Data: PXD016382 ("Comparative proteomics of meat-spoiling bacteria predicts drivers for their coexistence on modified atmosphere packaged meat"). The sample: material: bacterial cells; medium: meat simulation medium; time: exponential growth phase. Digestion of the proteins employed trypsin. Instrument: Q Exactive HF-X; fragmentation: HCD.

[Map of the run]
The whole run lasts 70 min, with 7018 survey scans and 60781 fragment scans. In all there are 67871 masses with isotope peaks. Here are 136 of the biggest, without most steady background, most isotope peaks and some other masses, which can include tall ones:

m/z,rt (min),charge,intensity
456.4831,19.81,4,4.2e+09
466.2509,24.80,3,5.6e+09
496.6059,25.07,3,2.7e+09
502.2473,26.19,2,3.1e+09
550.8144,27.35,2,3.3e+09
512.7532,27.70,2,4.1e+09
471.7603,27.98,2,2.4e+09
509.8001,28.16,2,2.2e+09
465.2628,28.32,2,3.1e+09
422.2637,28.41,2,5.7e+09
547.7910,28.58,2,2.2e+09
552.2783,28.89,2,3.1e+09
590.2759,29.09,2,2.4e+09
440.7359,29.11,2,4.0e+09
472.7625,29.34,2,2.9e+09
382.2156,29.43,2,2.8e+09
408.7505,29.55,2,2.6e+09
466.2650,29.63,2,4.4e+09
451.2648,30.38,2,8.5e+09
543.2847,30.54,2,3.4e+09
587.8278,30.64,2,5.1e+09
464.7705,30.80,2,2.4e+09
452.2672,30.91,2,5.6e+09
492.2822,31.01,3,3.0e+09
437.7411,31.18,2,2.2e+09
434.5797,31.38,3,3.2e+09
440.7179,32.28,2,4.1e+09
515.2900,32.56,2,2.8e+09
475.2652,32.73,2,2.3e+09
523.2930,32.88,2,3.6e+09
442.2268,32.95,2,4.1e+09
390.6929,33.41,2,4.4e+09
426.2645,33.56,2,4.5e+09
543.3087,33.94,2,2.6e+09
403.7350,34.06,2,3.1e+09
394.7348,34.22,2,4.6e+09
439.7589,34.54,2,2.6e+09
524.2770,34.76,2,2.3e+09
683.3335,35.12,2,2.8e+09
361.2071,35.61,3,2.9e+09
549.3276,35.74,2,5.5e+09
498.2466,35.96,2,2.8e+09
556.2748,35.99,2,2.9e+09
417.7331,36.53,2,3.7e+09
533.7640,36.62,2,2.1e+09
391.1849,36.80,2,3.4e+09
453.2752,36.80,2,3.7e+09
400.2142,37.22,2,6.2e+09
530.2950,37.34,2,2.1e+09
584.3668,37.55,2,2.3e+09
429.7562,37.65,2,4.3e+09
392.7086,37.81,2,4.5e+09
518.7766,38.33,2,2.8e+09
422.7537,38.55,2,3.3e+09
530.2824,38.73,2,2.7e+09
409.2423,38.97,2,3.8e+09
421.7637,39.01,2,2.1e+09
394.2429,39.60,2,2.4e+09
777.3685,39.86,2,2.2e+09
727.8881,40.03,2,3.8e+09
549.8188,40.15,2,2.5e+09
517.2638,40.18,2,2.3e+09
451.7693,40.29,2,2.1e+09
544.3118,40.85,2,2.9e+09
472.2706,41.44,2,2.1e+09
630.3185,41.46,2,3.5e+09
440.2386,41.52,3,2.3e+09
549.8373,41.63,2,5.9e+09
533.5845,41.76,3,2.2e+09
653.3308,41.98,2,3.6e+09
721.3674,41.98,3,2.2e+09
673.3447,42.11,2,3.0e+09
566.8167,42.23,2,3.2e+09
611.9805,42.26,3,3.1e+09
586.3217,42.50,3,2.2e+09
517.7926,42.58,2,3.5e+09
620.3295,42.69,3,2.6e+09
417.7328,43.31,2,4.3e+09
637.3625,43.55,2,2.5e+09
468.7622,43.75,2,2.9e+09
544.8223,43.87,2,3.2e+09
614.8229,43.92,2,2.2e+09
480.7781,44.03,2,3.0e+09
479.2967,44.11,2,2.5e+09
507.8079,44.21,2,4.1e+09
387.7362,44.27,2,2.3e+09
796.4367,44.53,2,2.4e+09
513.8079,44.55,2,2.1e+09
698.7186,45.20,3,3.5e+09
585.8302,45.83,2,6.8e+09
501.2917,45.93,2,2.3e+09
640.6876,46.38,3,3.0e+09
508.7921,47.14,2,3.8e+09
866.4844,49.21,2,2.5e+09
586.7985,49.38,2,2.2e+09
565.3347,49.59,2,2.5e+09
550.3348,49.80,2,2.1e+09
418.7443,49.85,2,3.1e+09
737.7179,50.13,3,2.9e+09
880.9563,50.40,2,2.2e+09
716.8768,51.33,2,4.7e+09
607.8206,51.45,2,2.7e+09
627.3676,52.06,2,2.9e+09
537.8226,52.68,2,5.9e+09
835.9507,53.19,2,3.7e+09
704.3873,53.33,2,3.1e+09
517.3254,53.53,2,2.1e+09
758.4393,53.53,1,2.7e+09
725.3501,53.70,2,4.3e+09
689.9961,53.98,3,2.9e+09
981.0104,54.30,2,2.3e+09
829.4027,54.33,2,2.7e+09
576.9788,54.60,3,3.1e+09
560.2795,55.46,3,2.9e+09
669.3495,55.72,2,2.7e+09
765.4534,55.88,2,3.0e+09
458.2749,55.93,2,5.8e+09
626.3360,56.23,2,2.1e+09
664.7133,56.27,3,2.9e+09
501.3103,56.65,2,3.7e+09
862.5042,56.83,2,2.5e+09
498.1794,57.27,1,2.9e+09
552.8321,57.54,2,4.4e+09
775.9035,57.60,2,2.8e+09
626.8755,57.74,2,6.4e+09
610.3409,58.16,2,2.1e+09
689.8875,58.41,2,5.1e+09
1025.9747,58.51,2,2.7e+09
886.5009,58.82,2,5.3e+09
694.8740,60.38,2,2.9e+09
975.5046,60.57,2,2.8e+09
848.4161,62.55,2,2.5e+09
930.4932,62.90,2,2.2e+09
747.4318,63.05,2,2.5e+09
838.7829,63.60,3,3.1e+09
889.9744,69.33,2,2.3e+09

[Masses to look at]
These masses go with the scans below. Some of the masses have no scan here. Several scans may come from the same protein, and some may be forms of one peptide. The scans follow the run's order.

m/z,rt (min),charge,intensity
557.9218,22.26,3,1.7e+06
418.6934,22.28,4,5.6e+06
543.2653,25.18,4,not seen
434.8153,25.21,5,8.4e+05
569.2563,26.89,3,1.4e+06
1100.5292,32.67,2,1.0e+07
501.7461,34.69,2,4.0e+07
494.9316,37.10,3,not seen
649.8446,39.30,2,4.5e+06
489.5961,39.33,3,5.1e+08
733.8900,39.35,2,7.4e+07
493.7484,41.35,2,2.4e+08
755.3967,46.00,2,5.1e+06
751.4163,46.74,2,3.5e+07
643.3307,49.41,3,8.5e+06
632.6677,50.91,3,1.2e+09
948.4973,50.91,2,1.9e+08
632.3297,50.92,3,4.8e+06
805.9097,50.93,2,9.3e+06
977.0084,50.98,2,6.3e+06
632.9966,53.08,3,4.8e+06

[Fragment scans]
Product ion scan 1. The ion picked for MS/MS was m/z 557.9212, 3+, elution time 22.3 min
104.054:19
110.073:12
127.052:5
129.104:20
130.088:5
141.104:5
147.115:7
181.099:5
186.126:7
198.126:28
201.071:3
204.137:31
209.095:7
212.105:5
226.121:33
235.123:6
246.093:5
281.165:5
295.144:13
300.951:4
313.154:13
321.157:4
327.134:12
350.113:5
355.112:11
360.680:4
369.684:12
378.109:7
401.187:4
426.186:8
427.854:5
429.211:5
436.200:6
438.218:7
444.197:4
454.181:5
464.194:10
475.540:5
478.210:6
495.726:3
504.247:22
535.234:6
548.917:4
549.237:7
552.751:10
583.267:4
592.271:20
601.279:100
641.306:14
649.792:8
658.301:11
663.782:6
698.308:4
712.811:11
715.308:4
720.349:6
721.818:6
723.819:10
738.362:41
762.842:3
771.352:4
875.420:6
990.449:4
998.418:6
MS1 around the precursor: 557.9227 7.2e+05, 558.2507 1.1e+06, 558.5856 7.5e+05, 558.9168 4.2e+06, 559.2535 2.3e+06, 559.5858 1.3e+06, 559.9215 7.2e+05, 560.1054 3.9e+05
Proposed sequence: GS(-h2o)VMNPNDHPHGGGEGK
Reliability: 85%
From: Large ribosomal subunit protein uL2 (rplB, A0AB35G078)
Assignments:
immonium M 104.054
immonium H 110.073
b2 127.052
y1-H2O 129.104
y1-NH3 130.088
y1 147.115
y2-H2O 186.126
a3 198.126
y2 204.137
internal-NP 212.105
b3 226.121
internal-HP 235.123
internal-MN 246.093
y7++ 321.157
internal-PND 327.134
y8-H2O++ 360.680
y8++ 369.684
y5-H2O 429.211
y9++ 438.218
b5-NH3 454.181
internal-PNDH 464.194
y10++ 495.726
y6 504.247
internal-PHGGGE 535.234
y11++ 552.751
y12-H2O++ 592.271
y12++ 601.279
y7 641.306
y13-NH3++ 649.792
y13++ 658.301
internal-PNDHPH 698.308
y14-NH3++ 715.308
y8-H2O 720.349
y14++ 723.819
y8 738.362
y9 875.420
y10 990.449

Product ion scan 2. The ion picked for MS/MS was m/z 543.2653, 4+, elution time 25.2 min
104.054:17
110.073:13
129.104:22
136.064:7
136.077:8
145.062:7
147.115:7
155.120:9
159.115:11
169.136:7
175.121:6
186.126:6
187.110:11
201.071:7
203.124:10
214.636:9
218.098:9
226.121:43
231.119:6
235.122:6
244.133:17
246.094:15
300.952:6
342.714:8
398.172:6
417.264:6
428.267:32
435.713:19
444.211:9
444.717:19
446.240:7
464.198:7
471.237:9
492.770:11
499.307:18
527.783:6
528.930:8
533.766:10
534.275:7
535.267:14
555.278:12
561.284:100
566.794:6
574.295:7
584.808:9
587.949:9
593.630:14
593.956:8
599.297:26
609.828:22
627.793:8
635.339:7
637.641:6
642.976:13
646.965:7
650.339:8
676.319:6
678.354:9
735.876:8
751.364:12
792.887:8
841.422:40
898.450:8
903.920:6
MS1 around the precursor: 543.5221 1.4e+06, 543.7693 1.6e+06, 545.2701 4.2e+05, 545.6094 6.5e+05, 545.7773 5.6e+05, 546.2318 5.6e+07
Proposed sequence: GSVMNPNDHPHGGGEGKAPVGR
Reliability: 99%
From: Large ribosomal subunit protein uL2 (rplB, A0AB35G078)
Assignments:
immonium M 104.054
immonium H 110.073
b2 145.062
internal-SV-CO 159.115
y1 175.121
internal-GK 186.126
internal-SV 187.110
internal-VM-CO 203.124
y4++ 214.636
internal-MN-CO 218.098
b3-H2O 226.121
internal-VM 231.119
internal-HP 235.122
b3 244.133
internal-MN 246.094
y7++ 342.714
y4 428.267
internal-PNDH 464.198
y11++ 492.770
y5 499.307
y16+++ 528.930
y17+++ 561.284
y18+++ 599.297
y13++ 609.828
y19+++ 642.976
b20+++ 646.965
y14++ 678.354
y15++ 735.876
y16++ 792.887
y17++ 841.422
y18++ 898.450

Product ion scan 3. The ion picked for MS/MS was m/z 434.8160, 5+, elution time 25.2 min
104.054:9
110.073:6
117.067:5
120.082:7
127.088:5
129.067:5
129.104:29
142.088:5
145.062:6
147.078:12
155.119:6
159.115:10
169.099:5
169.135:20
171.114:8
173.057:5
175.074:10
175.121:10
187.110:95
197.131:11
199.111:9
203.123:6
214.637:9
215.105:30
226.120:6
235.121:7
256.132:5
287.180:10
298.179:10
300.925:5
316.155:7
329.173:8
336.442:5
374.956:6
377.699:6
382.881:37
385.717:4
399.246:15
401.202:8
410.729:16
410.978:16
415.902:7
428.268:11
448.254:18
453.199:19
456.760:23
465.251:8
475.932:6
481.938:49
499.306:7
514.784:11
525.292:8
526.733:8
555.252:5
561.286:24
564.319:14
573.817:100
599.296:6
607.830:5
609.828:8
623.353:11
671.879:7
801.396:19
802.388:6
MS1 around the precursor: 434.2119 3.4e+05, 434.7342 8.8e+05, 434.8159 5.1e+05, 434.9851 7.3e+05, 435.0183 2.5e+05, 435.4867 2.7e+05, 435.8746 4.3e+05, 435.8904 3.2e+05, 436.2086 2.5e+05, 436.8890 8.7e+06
Same neutral mass as scan 2, in a different charge state and at about the same time. The peaks in common include that scan's b2, y1, y4, y4++, y5, y13++, y17+++ and y18+++.
Proposed sequence: GSVMNPNDHPHGGGEGKAPVGR
Reliability: 85%
From: Large ribosomal subunit protein uL2 (rplB, A0AB35G078)
Assignments:
immonium M 104.054
immonium H 110.073
a2 117.067
b2 145.062
y1 175.121
y4++ 214.637
b3-H2O 226.120
y4 428.268
b14+++ 453.199
y5 499.306
y17+++ 561.286
y18+++ 599.296
y13++ 609.828

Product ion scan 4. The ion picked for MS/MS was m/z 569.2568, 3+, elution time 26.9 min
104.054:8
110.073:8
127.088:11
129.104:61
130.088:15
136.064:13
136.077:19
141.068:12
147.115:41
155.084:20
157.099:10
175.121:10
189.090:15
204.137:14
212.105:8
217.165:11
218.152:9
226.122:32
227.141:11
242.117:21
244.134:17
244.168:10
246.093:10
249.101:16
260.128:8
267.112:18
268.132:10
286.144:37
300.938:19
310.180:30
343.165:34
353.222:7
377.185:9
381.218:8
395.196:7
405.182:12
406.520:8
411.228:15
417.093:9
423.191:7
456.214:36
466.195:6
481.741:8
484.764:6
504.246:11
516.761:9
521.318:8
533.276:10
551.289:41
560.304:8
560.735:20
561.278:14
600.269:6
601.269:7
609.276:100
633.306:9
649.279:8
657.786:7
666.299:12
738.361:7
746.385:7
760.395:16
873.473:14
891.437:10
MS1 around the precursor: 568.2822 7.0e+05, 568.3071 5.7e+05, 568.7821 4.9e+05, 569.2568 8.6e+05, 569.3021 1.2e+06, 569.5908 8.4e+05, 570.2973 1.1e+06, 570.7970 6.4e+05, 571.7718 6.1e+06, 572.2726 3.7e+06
Proposed sequence: GSVMNP(ox)NDHPHGGGEGK
Reliability: 35%
Also possible: GSVMNPNDH(ox)PHGGGEGK (confidence 30%); GSVM(ox)NPNDHPHGGGEGK (confidence 5%)
From: Large ribosomal subunit protein uL2 (rplB, A0AB35G078), if the peptide is right
Assignments under the best match:
immonium M 104.054
immonium H 110.073
y1-H2O 129.104
y1-NH3 130.088
y1 147.115
y2 204.137
b3-H2O 226.122
b3 244.134
y6 504.246
y12-H2O++ 600.269
y12++ 609.276
y13-NH3++ 657.786
y13++ 666.299
y8 738.361

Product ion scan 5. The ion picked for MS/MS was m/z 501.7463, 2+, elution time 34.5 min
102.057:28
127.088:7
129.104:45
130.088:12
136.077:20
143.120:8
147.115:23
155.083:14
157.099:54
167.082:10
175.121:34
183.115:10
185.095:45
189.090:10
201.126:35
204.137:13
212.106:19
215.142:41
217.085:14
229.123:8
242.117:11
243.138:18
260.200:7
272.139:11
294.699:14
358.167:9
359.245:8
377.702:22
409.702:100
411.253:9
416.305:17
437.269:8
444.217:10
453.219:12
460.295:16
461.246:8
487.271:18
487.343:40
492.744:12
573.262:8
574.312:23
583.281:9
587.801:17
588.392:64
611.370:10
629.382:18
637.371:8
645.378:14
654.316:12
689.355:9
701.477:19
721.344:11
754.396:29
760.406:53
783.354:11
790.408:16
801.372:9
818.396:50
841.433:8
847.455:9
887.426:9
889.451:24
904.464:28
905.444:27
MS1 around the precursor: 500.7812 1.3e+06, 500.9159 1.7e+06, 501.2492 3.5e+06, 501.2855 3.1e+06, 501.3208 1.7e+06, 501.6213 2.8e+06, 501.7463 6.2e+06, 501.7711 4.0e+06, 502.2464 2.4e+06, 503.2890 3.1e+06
Proposed sequence: PSPM(ox)SPWGK
Reliability: 99%
From: Large ribosomal subunit protein uL2 (rplB, A0AB35G078)
Assignments:
y1-H2O 129.104
y1-NH3 130.088
y1 147.115
a2 157.099
b2-H2O 167.082
b2 185.095
y2 204.137
y7-CH4SO++ 377.702
y7++ 409.702
y8-H2O++ 444.217
y8++ 453.219
y4 487.271
p-H2O++ 492.744
y6 721.344
y7-CH4SO 754.396
y7-NH3 801.372
y7 818.396
y8-CH4SO 841.433
y8-H2O 887.426

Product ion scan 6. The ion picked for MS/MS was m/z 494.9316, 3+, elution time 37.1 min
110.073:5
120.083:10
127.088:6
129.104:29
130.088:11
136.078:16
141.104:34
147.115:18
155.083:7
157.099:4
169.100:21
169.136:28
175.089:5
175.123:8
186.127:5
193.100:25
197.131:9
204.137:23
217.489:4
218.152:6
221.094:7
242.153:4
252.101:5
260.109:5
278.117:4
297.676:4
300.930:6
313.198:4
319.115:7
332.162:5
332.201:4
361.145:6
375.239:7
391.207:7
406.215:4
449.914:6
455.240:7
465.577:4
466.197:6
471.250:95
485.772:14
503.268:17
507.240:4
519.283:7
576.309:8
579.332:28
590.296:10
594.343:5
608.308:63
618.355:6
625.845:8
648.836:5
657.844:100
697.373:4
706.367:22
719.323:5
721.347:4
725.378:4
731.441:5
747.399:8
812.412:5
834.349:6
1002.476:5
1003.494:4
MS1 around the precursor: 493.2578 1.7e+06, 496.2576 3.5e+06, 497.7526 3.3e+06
Relative to scan 5, the neutral mass is about 480.29 Da heavier. Recurring here: scan 5's y1, y2 and y6.
Proposed sequence: APVGRPSPMSPW(ox)GK
Reliability: 65%
Also possible: APVGRPSPM(ox)SPWGK (confidence 25%)
From: Large ribosomal subunit protein uL2 (rplB, A0AB35G078)
Assignments under the best match:
y1-H2O 129.104
y1-NH3 130.088
a2 141.104
y1 147.115
internal-VG 157.099
b2 169.100
internal-PV-CO 169.136
y2-H2O 186.127
internal-PV 197.131
y2 204.137
internal-W(ox)G 260.109
y3 406.215
y13+++ 471.250
y4 503.268
y5 590.296
internal-PVGRPS 594.343
y11++ 608.308
y12-H2O++ 648.836
y12++ 657.844
y13++ 706.367
y6 721.347
y9 1002.476

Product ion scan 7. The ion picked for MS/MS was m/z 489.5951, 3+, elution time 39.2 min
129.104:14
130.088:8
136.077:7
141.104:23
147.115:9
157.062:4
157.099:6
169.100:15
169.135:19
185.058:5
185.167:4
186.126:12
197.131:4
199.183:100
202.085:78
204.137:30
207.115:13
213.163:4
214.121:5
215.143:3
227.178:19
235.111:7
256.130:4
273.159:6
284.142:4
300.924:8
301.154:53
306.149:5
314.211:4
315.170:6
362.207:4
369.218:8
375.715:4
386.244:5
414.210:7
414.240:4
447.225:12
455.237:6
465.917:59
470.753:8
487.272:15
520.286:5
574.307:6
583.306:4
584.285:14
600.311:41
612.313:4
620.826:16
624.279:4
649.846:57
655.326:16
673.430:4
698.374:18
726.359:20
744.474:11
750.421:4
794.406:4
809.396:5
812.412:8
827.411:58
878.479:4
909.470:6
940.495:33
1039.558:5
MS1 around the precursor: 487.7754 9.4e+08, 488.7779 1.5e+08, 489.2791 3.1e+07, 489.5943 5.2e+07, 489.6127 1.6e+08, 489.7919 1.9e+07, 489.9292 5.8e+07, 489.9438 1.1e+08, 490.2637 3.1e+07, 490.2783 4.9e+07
Relative to scan 5, this peptide measures about 464.29 Da heavier. Shared peaks include scan 5's y1, y2 and y4.
Proposed sequence: APVGRPSPMSPWGK
Reliability: 99%
From: Large ribosomal subunit protein uL2 (rplB, A0AB35G078)
Assignments:
y1-H2O 129.104
y1-NH3 130.088
a2 141.104
y1 147.115
b2 169.100
y2-H2O 186.126
y2 204.137
y13+++ 465.917
y4 487.272
y5 574.307
y11++ 600.311
y12++ 649.846
y13++ 698.374
Likely interfering peptide: AYAVIVTGGK/2 at m/z 489.79, with b2 235.111, b3 306.149, y4 362.207, y7 673.430, y8 744.474

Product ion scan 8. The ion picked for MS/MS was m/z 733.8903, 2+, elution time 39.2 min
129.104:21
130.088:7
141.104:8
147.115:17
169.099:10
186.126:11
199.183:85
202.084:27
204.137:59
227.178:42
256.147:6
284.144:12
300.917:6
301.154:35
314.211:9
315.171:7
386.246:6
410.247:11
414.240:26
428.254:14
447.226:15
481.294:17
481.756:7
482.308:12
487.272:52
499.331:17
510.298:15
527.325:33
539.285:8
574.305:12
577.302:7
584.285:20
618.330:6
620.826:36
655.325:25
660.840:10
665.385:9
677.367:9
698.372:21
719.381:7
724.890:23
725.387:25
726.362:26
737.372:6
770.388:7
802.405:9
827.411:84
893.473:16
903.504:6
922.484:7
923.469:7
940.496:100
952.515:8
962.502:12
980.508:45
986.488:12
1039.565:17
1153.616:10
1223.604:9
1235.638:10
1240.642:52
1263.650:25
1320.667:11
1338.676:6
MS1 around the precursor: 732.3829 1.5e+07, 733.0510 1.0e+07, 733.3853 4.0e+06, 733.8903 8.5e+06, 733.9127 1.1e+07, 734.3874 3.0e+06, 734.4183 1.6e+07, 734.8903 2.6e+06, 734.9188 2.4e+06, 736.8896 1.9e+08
The same neutral mass as scan 7, at another charge and at about the same time. The peaks in common include scan 7's b2, y1, y2, y4, y5 and y13++.
Proposed sequence: APVGRPSPMSPWGK
Reliability: 99%
From: Large ribosomal subunit protein uL2 (rplB, A0AB35G078)
Assignments:
y1-H2O 129.104
y1-NH3 130.088
a2 141.104
y1 147.115
b2 169.099
y2-H2O 186.126
y2 204.137
b5 481.294
b10-H2O++ 481.756
y4 487.272
b11++ 539.285
y5 574.305
b13++ 660.840
b7 665.385
y13++ 698.372
p-H2O++ 724.890
p-H2O++ 13C 725.387
y7 802.405
b9 893.473
a10 952.515
b10-H2O 962.502
b10 980.508
y9 986.488
b12 1263.650
b13 1320.667
Likely interfering peptide: LISNVITAAHNEGK/2 at m/z 733.91, with b2 227.178, b3 314.211, b4 428.254, y4 447.226, b5 527.325, y5 584.285, y6 655.325, y7 726.362, y8 827.411, y9 940.496, y10 1039.565, y11 1153.616, y12 1240.642

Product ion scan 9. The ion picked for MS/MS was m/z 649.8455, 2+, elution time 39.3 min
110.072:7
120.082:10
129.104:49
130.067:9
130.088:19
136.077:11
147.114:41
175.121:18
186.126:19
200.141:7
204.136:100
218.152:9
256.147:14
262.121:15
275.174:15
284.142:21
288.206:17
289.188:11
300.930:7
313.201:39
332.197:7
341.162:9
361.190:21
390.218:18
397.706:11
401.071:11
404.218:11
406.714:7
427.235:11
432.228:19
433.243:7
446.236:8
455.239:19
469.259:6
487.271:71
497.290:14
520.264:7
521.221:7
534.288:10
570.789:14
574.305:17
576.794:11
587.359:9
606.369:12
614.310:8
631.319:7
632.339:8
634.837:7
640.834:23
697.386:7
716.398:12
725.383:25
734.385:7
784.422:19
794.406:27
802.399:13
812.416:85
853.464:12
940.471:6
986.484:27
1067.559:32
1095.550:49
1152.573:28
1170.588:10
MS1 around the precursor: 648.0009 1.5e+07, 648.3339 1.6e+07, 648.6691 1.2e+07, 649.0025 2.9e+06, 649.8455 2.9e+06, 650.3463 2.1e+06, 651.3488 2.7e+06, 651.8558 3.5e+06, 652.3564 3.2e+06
Against scan 7, the neutral mass is about 168.09 Da lighter. The two peak together, so the shorter may have broken off the longer in the ion source. Recurring here: that scan's y1, y2, y4 and y5.
Proposed sequence: VGRPSPMSPWGK
Reliability: 99%
From: Large ribosomal subunit protein uL2 (rplB, A0AB35G078)
Assignments:
a2 129.104
y1-NH3 130.088
y1 147.114
y2-H2O 186.126
y2 204.136
internal-PW-CO 256.147
internal-PW 284.142
b3 313.201
internal-PWG 341.162
y3 390.218
b8-H2O++ 397.706
b8++ 406.714
b9-H2O++ 446.236
b9++ 455.239
y4-H2O 469.259
y4 487.271
b5 497.290
y5 574.305
b11++ 576.794
p-H2O++ 640.834
a7 697.386
b7 725.383
a8 784.422
b8-H2O 794.406
y7 802.399
b8 812.416
y9 986.484
a10 1067.559
b10 1095.550
b11 1152.573

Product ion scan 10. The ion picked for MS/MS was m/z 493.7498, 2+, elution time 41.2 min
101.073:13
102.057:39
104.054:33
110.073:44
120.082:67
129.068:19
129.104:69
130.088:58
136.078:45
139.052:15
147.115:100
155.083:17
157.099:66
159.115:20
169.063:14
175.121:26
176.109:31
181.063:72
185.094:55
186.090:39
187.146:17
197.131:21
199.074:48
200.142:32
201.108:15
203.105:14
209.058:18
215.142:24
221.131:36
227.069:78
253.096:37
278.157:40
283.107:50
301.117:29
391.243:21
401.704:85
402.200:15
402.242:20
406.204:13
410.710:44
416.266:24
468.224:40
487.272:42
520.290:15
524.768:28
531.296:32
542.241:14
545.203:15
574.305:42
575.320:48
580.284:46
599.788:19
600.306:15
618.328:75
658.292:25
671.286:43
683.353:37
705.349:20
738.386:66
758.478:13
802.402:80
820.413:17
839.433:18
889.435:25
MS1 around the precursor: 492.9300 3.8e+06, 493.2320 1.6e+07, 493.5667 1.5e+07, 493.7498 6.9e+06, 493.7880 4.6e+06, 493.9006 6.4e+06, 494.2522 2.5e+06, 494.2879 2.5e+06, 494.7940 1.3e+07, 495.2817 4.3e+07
Compared with scan 5, the neutral mass is about 15.99 Da lighter. Recurring here: scan 5's b2, y1 and y4. Moved by the same mass, divided by the ion's charge: that scan's y6 to 705.349, y7 to 802.402, y7++ to 401.704.
Proposed sequence: PSPMSPWGK
Reliability: 99%
From: Large ribosomal subunit protein uL2 (rplB, A0AB35G078)
Assignments:
immonium M 104.054
y1-H2O 129.104
y1-NH3 130.088
y1 147.115
a2 157.099
b2 185.094
y7++ 401.704
y4 487.272
y5 574.305
y6 705.349
y7 802.402
y8 889.435

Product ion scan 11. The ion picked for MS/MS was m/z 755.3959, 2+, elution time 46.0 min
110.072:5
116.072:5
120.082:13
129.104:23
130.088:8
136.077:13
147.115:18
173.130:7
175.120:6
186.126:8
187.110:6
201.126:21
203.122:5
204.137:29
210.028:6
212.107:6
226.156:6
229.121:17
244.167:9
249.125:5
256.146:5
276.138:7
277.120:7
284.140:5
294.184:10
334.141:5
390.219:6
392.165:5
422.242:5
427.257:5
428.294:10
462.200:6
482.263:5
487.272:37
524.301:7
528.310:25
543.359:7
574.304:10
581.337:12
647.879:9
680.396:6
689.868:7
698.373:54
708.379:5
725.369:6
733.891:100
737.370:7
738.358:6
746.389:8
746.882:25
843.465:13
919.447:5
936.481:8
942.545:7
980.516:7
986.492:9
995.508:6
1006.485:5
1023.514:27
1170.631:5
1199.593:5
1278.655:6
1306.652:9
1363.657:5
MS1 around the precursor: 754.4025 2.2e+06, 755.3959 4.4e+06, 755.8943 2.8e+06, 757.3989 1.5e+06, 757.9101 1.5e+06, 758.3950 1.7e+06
Against scan 8, this peptide measures about 43.01 Da heavier. Shared peaks include that scan's y1, y2, y4, y5, y9 and y13++. Moved by the same mass: scan 8's b2 to 212.107, b5 to 524.301, b7 to 708.379, b9 to 936.481, b10 to 1023.514.
Proposed sequence: (carb)-APVGRPSPMSPWGK
Reliability: 85%
From: Large ribosomal subunit protein uL2 (rplB, A0AB35G078)
Assignments:
y1-H2O 129.104
y1-NH3 130.088
y1 147.115
y2-H2O 186.126
y2-NH3 187.110
y2 204.137
b2 212.107
y3 390.219
y4 487.272
b5 524.301
y5 574.304
a7 680.396
y13++ 698.373
b7 708.379
p-H2O++ 746.389
p-NH3++ 746.882
b9-NH3 919.447
b9 936.481
y9 986.492
b10-NH3 1006.485
b10 1023.514
a12 1278.655
b12 1306.652

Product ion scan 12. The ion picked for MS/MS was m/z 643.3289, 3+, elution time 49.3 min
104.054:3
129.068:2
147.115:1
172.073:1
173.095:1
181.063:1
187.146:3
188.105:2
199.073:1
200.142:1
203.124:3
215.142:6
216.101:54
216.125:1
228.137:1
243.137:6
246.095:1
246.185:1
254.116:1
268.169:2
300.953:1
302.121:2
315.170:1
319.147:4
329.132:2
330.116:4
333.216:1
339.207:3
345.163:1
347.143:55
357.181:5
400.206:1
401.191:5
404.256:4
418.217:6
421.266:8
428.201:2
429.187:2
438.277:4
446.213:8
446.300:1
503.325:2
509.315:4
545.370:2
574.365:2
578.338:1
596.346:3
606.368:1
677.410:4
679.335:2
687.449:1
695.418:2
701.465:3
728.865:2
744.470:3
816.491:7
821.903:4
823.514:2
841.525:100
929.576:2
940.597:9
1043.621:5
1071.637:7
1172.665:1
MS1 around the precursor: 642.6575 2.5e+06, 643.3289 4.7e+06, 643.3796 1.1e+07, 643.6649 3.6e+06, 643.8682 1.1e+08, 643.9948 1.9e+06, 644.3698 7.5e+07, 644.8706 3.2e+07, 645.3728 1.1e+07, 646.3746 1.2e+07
Proposed sequence: no peptide assigned

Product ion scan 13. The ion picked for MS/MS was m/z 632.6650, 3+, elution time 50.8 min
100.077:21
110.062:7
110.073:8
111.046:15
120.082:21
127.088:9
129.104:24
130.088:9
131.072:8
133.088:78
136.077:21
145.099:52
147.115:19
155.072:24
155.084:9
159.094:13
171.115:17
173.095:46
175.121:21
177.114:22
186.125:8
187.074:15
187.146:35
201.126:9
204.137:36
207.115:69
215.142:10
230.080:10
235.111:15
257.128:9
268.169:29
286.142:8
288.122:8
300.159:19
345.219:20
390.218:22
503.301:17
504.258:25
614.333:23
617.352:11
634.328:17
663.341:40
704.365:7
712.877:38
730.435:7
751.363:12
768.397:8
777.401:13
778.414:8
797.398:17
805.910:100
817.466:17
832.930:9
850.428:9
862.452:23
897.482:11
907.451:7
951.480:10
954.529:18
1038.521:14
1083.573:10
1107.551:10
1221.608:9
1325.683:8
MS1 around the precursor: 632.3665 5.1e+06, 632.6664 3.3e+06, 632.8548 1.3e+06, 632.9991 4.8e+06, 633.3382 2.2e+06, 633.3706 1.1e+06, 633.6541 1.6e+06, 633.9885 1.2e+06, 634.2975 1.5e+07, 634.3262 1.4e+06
Proposed sequence: ATIGEVGNAEHSLINWGK
Reliability: 99%
From: Large ribosomal subunit protein uL2 (rplB, A0AB35G078)
Assignments:
immonium H 110.073
y1-H2O 129.104
y1-NH3 130.088
a2 145.099
y1 147.115
b2-H2O 155.084
immonium W 159.094
internal-IG 171.115
b2 173.095
y2-H2O 186.125
internal-GE 187.074
internal-TI-CO 187.146
internal-SL 201.126
y2 204.137
internal-TI 215.142
b3-H2O 268.169
internal-GEV 286.142
internal-IGE 300.159
y3 390.218
y4 504.258
y5 617.352
y12++ 663.341
y13-NH3++ 704.365
y13++ 712.877
y6 730.435
y14-H2O++ 768.397
y14++ 777.401
y15-NH3++ 797.398
y15++ 805.910
y7 817.466
y16++ 862.452
y8 954.529
y9 1083.573
y12 1325.683

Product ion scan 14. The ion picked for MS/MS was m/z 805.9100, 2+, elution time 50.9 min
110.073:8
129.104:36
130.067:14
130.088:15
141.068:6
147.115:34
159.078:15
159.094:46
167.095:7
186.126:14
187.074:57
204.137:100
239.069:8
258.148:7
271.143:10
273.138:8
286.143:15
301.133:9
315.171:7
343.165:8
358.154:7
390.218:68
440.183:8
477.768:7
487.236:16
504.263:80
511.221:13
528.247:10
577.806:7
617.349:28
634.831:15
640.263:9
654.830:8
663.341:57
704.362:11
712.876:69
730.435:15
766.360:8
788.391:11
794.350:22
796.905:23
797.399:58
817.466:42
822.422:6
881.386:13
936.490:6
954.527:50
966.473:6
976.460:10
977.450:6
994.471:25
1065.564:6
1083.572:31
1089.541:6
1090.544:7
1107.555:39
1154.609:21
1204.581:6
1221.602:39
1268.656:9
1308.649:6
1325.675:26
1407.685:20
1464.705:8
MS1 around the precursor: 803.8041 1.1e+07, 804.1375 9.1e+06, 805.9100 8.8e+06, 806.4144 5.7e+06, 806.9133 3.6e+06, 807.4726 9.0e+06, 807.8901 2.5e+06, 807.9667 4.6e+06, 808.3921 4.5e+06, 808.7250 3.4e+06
Relative to scan 13, the neutral mass is about 285.17 Da lighter. The two peak together, so the shorter may have broken off the longer in the ion source. The peaks in common include scan 13's y5, y6, y7, y8, y9, y12, y12++ and y13++. Moved by the same mass, divided by the ion's charge: that scan's y14++ to 634.831 (y11++ here).
Proposed sequence: GEVGNAEHSLINWGK
Reliability: 99%
From: Large ribosomal subunit protein uL2 (rplB, A0AB35G078)
Assignments:
immonium H 110.073
y1-H2O 129.104
y1-NH3 130.088
y1 147.115
a2 159.078
immonium W 159.094
y2-H2O 186.126
b2 187.074
y2 204.137
a3 258.148
internal-VGN 271.143
internal-NW-CO 273.138
b3 286.143
internal-NW 301.133
a4 315.171
b4 343.165
internal-NWG 358.154
y3 390.218
b5-NH3 440.183
y8++ 477.768
y4-NH3 487.236
y4 504.263
b6-NH3 511.221
b6 528.247
y10++ 577.806
y5 617.349
y11++ 634.831
b7-NH3 640.263
y12-NH3++ 654.830
y12++ 663.341
y13-NH3++ 704.362
y13++ 712.876
y6 730.435
a8 766.360
b8 794.350
p-H2O++ 796.905
p-NH3++ 797.399
y7 817.466
b9 881.386
y8 954.527
a10 966.473
b10-H2O 976.460
b10-NH3 977.450
b10 994.471
y9-H2O 1065.564
y9 1083.572
b11-H2O 1089.541
b11-H2O 13C 1090.544
b11 1107.555
y10 1154.609
b12-NH3 1204.581
b12 1221.602
y11 1268.656
y12-NH3 1308.649
y12 1325.675
b13 1407.685
b14 1464.705

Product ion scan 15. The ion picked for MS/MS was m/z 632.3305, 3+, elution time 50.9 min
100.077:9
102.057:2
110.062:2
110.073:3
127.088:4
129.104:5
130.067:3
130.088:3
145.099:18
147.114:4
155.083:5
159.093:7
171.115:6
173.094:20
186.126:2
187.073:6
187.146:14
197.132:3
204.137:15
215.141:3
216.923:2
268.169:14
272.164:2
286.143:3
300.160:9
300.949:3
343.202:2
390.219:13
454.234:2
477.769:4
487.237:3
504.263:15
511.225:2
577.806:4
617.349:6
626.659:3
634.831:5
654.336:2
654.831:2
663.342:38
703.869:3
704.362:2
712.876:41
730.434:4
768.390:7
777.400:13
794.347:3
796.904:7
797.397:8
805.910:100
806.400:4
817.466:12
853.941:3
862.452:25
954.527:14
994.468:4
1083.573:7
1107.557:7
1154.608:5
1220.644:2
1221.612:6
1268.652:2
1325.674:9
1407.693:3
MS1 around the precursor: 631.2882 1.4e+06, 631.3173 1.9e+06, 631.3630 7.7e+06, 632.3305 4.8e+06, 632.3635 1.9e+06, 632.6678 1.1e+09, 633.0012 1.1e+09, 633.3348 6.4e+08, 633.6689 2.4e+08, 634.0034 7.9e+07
Proposed sequence: GEVGNAEHSLINWGKAGR
Reliability: 35%
From: Large ribosomal subunit protein uL2 (rplB, A0AB35G078), if the peptide is right
Assignments:
immonium E 102.057
immonium H 110.073
immonium W 159.093
b2 187.073
b3 286.143
b6-NH3 511.225
p-NH3+++ 626.659
y14-NH3++ 768.390
b8 794.347
b15++ 796.904
b10 994.468
b11 1107.557
b12 1221.612
b13 1407.693

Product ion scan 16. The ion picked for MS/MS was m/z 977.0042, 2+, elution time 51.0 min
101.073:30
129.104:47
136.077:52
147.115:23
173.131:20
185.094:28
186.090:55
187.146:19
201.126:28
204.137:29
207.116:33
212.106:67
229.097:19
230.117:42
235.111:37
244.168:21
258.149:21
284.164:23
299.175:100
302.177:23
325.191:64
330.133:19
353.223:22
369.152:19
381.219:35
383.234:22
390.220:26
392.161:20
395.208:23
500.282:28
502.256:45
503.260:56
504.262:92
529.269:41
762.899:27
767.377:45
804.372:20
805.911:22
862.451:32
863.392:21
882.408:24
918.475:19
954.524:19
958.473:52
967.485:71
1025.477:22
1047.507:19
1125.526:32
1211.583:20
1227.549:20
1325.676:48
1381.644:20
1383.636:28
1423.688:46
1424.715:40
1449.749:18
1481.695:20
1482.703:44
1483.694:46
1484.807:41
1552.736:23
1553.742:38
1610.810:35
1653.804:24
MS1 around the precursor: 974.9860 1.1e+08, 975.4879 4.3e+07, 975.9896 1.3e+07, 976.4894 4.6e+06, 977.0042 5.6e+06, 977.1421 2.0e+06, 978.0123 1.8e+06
Compared with scan 13, the neutral mass is about 57.02 Da heavier. Recurring here: scan 13's y1, y2, y3, y4, y8, y12, y15++ and y16++. Moved by the same mass: that scan's b2 to 230.117.
Proposed sequence: (cam)-ATIGEVGNAEHSLINWGK
Reliability: 70%
From: Large ribosomal subunit protein uL2 (rplB, A0AB35G078), if the peptide is right
Assignments:
a1 101.073
y1-H2O 129.104
y1 147.115
y2 204.137
b2-H2O 212.106
b2 230.117
b3-H2O 325.191
y3 390.220
y4 504.262
b5 529.269
y15++ 805.911
y16++ 862.451
y8 954.524
y12 1325.676
b14 1449.749
y15 1610.810

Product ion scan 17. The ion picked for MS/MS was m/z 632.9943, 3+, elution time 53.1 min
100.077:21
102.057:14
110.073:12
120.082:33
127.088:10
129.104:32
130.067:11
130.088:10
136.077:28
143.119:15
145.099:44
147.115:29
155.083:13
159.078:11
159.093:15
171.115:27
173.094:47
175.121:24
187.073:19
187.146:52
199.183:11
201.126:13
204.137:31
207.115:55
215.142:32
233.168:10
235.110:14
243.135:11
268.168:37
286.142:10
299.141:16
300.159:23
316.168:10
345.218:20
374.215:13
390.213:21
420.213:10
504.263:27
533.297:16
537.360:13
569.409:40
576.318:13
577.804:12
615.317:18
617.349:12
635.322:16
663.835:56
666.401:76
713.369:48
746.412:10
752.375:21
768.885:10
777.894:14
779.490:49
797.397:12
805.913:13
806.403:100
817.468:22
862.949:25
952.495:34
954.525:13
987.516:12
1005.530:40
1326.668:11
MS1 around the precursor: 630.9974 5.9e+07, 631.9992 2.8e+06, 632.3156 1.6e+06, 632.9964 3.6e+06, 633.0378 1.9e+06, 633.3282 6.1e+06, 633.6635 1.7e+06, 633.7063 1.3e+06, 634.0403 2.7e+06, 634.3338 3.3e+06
Against scan 13, this peptide measures about 0.99 Da heavier. Shared peaks include scan 13's b2, y1, y2, y4, y5, y7 and y8. Moved by the same mass, divided by the ion's charge: that scan's y12 to 1326.668, y12++ to 663.835, y13++ to 713.369, y14++ to 777.894, y15++ to 806.403.
Proposed sequence: ATIGEVGN(deam)AEHSLINWGK
Reliability: 98%
From: Large ribosomal subunit protein uL2 (rplB, A0AB35G078)
Assignments:
immonium E 102.057
immonium H 110.073
y1-H2O 129.104
y1-NH3 130.088
internal-IG-CO 143.119
a2 145.099
y1 147.115
b2-H2O 155.083
internal-GE-CO 159.078
immonium W 159.093
internal-IG 171.115
b2 173.094
internal-GE 187.073
internal-TI-CO 187.146
internal-SL 201.126
y2 204.137
internal-TI 215.142
b3-H2O 268.168
internal-GEV 286.142
internal-IGE 300.159
y4 504.263
y10++ 577.804
y5 617.349
y11++ 635.322
y12++ 663.835
y13++ 713.369
y14-H2O++ 768.885
y14++ 777.894
y15-H2O++ 797.397
y15++ 806.403
y7 817.468
y16++ 862.949
y8 954.525
y12 1326.668

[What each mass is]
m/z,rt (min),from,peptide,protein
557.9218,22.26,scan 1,GS(-h2o)VMNPNDHPHGGGEGK,rplB
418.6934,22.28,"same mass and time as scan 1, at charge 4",GS(-h2o)VMNPNDHPHGGGEGK,rplB
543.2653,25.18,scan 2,GSVMNPNDHPHGGGEGKAPVGR,rplB
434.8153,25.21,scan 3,GSVMNPNDHPHGGGEGKAPVGR,rplB
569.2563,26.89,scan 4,GSVMNP(ox)NDHPHGGGEGK (only a guess),"rplB, if the peptide is right"
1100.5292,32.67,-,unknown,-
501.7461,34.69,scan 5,PSPM(ox)SPWGK,rplB
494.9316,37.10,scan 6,APVGRPSPMSPW(ox)GK (site uncertain),rplB
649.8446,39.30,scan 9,VGRPSPMSPWGK,rplB
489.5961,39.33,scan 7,APVGRPSPMSPWGK,rplB
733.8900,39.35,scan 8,APVGRPSPMSPWGK,rplB
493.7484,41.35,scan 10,PSPMSPWGK,rplB
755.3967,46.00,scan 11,(carb)-APVGRPSPMSPWGK,rplB
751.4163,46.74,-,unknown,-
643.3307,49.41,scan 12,unknown,-
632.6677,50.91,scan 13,ATIGEVGNAEHSLINWGK,rplB
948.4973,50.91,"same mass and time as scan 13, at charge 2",ATIGEVGNAEHSLINWGK,rplB
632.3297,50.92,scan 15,GEVGNAEHSLINWGKAGR (only a guess),"rplB, if the peptide is right"
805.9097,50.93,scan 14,GEVGNAEHSLINWGK,rplB
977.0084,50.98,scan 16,(cam)-ATIGEVGNAEHSLINWGK (uncertain),"rplB, if the peptide is right"
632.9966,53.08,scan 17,ATIGEVGN(deam)AEHSLINWGK,rplB

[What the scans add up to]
- Scans 1, 2, 3, 5, 6, 7, 8, 9, 10, 11, 13, 14 and 17: 7 peptides of Large ribosomal subunit protein uL2 (rplB, A0AB35G078). These scans cover residues 190-207 and 222-252 of its 277 residues. Scans 4, 15 and 16 may belong here too.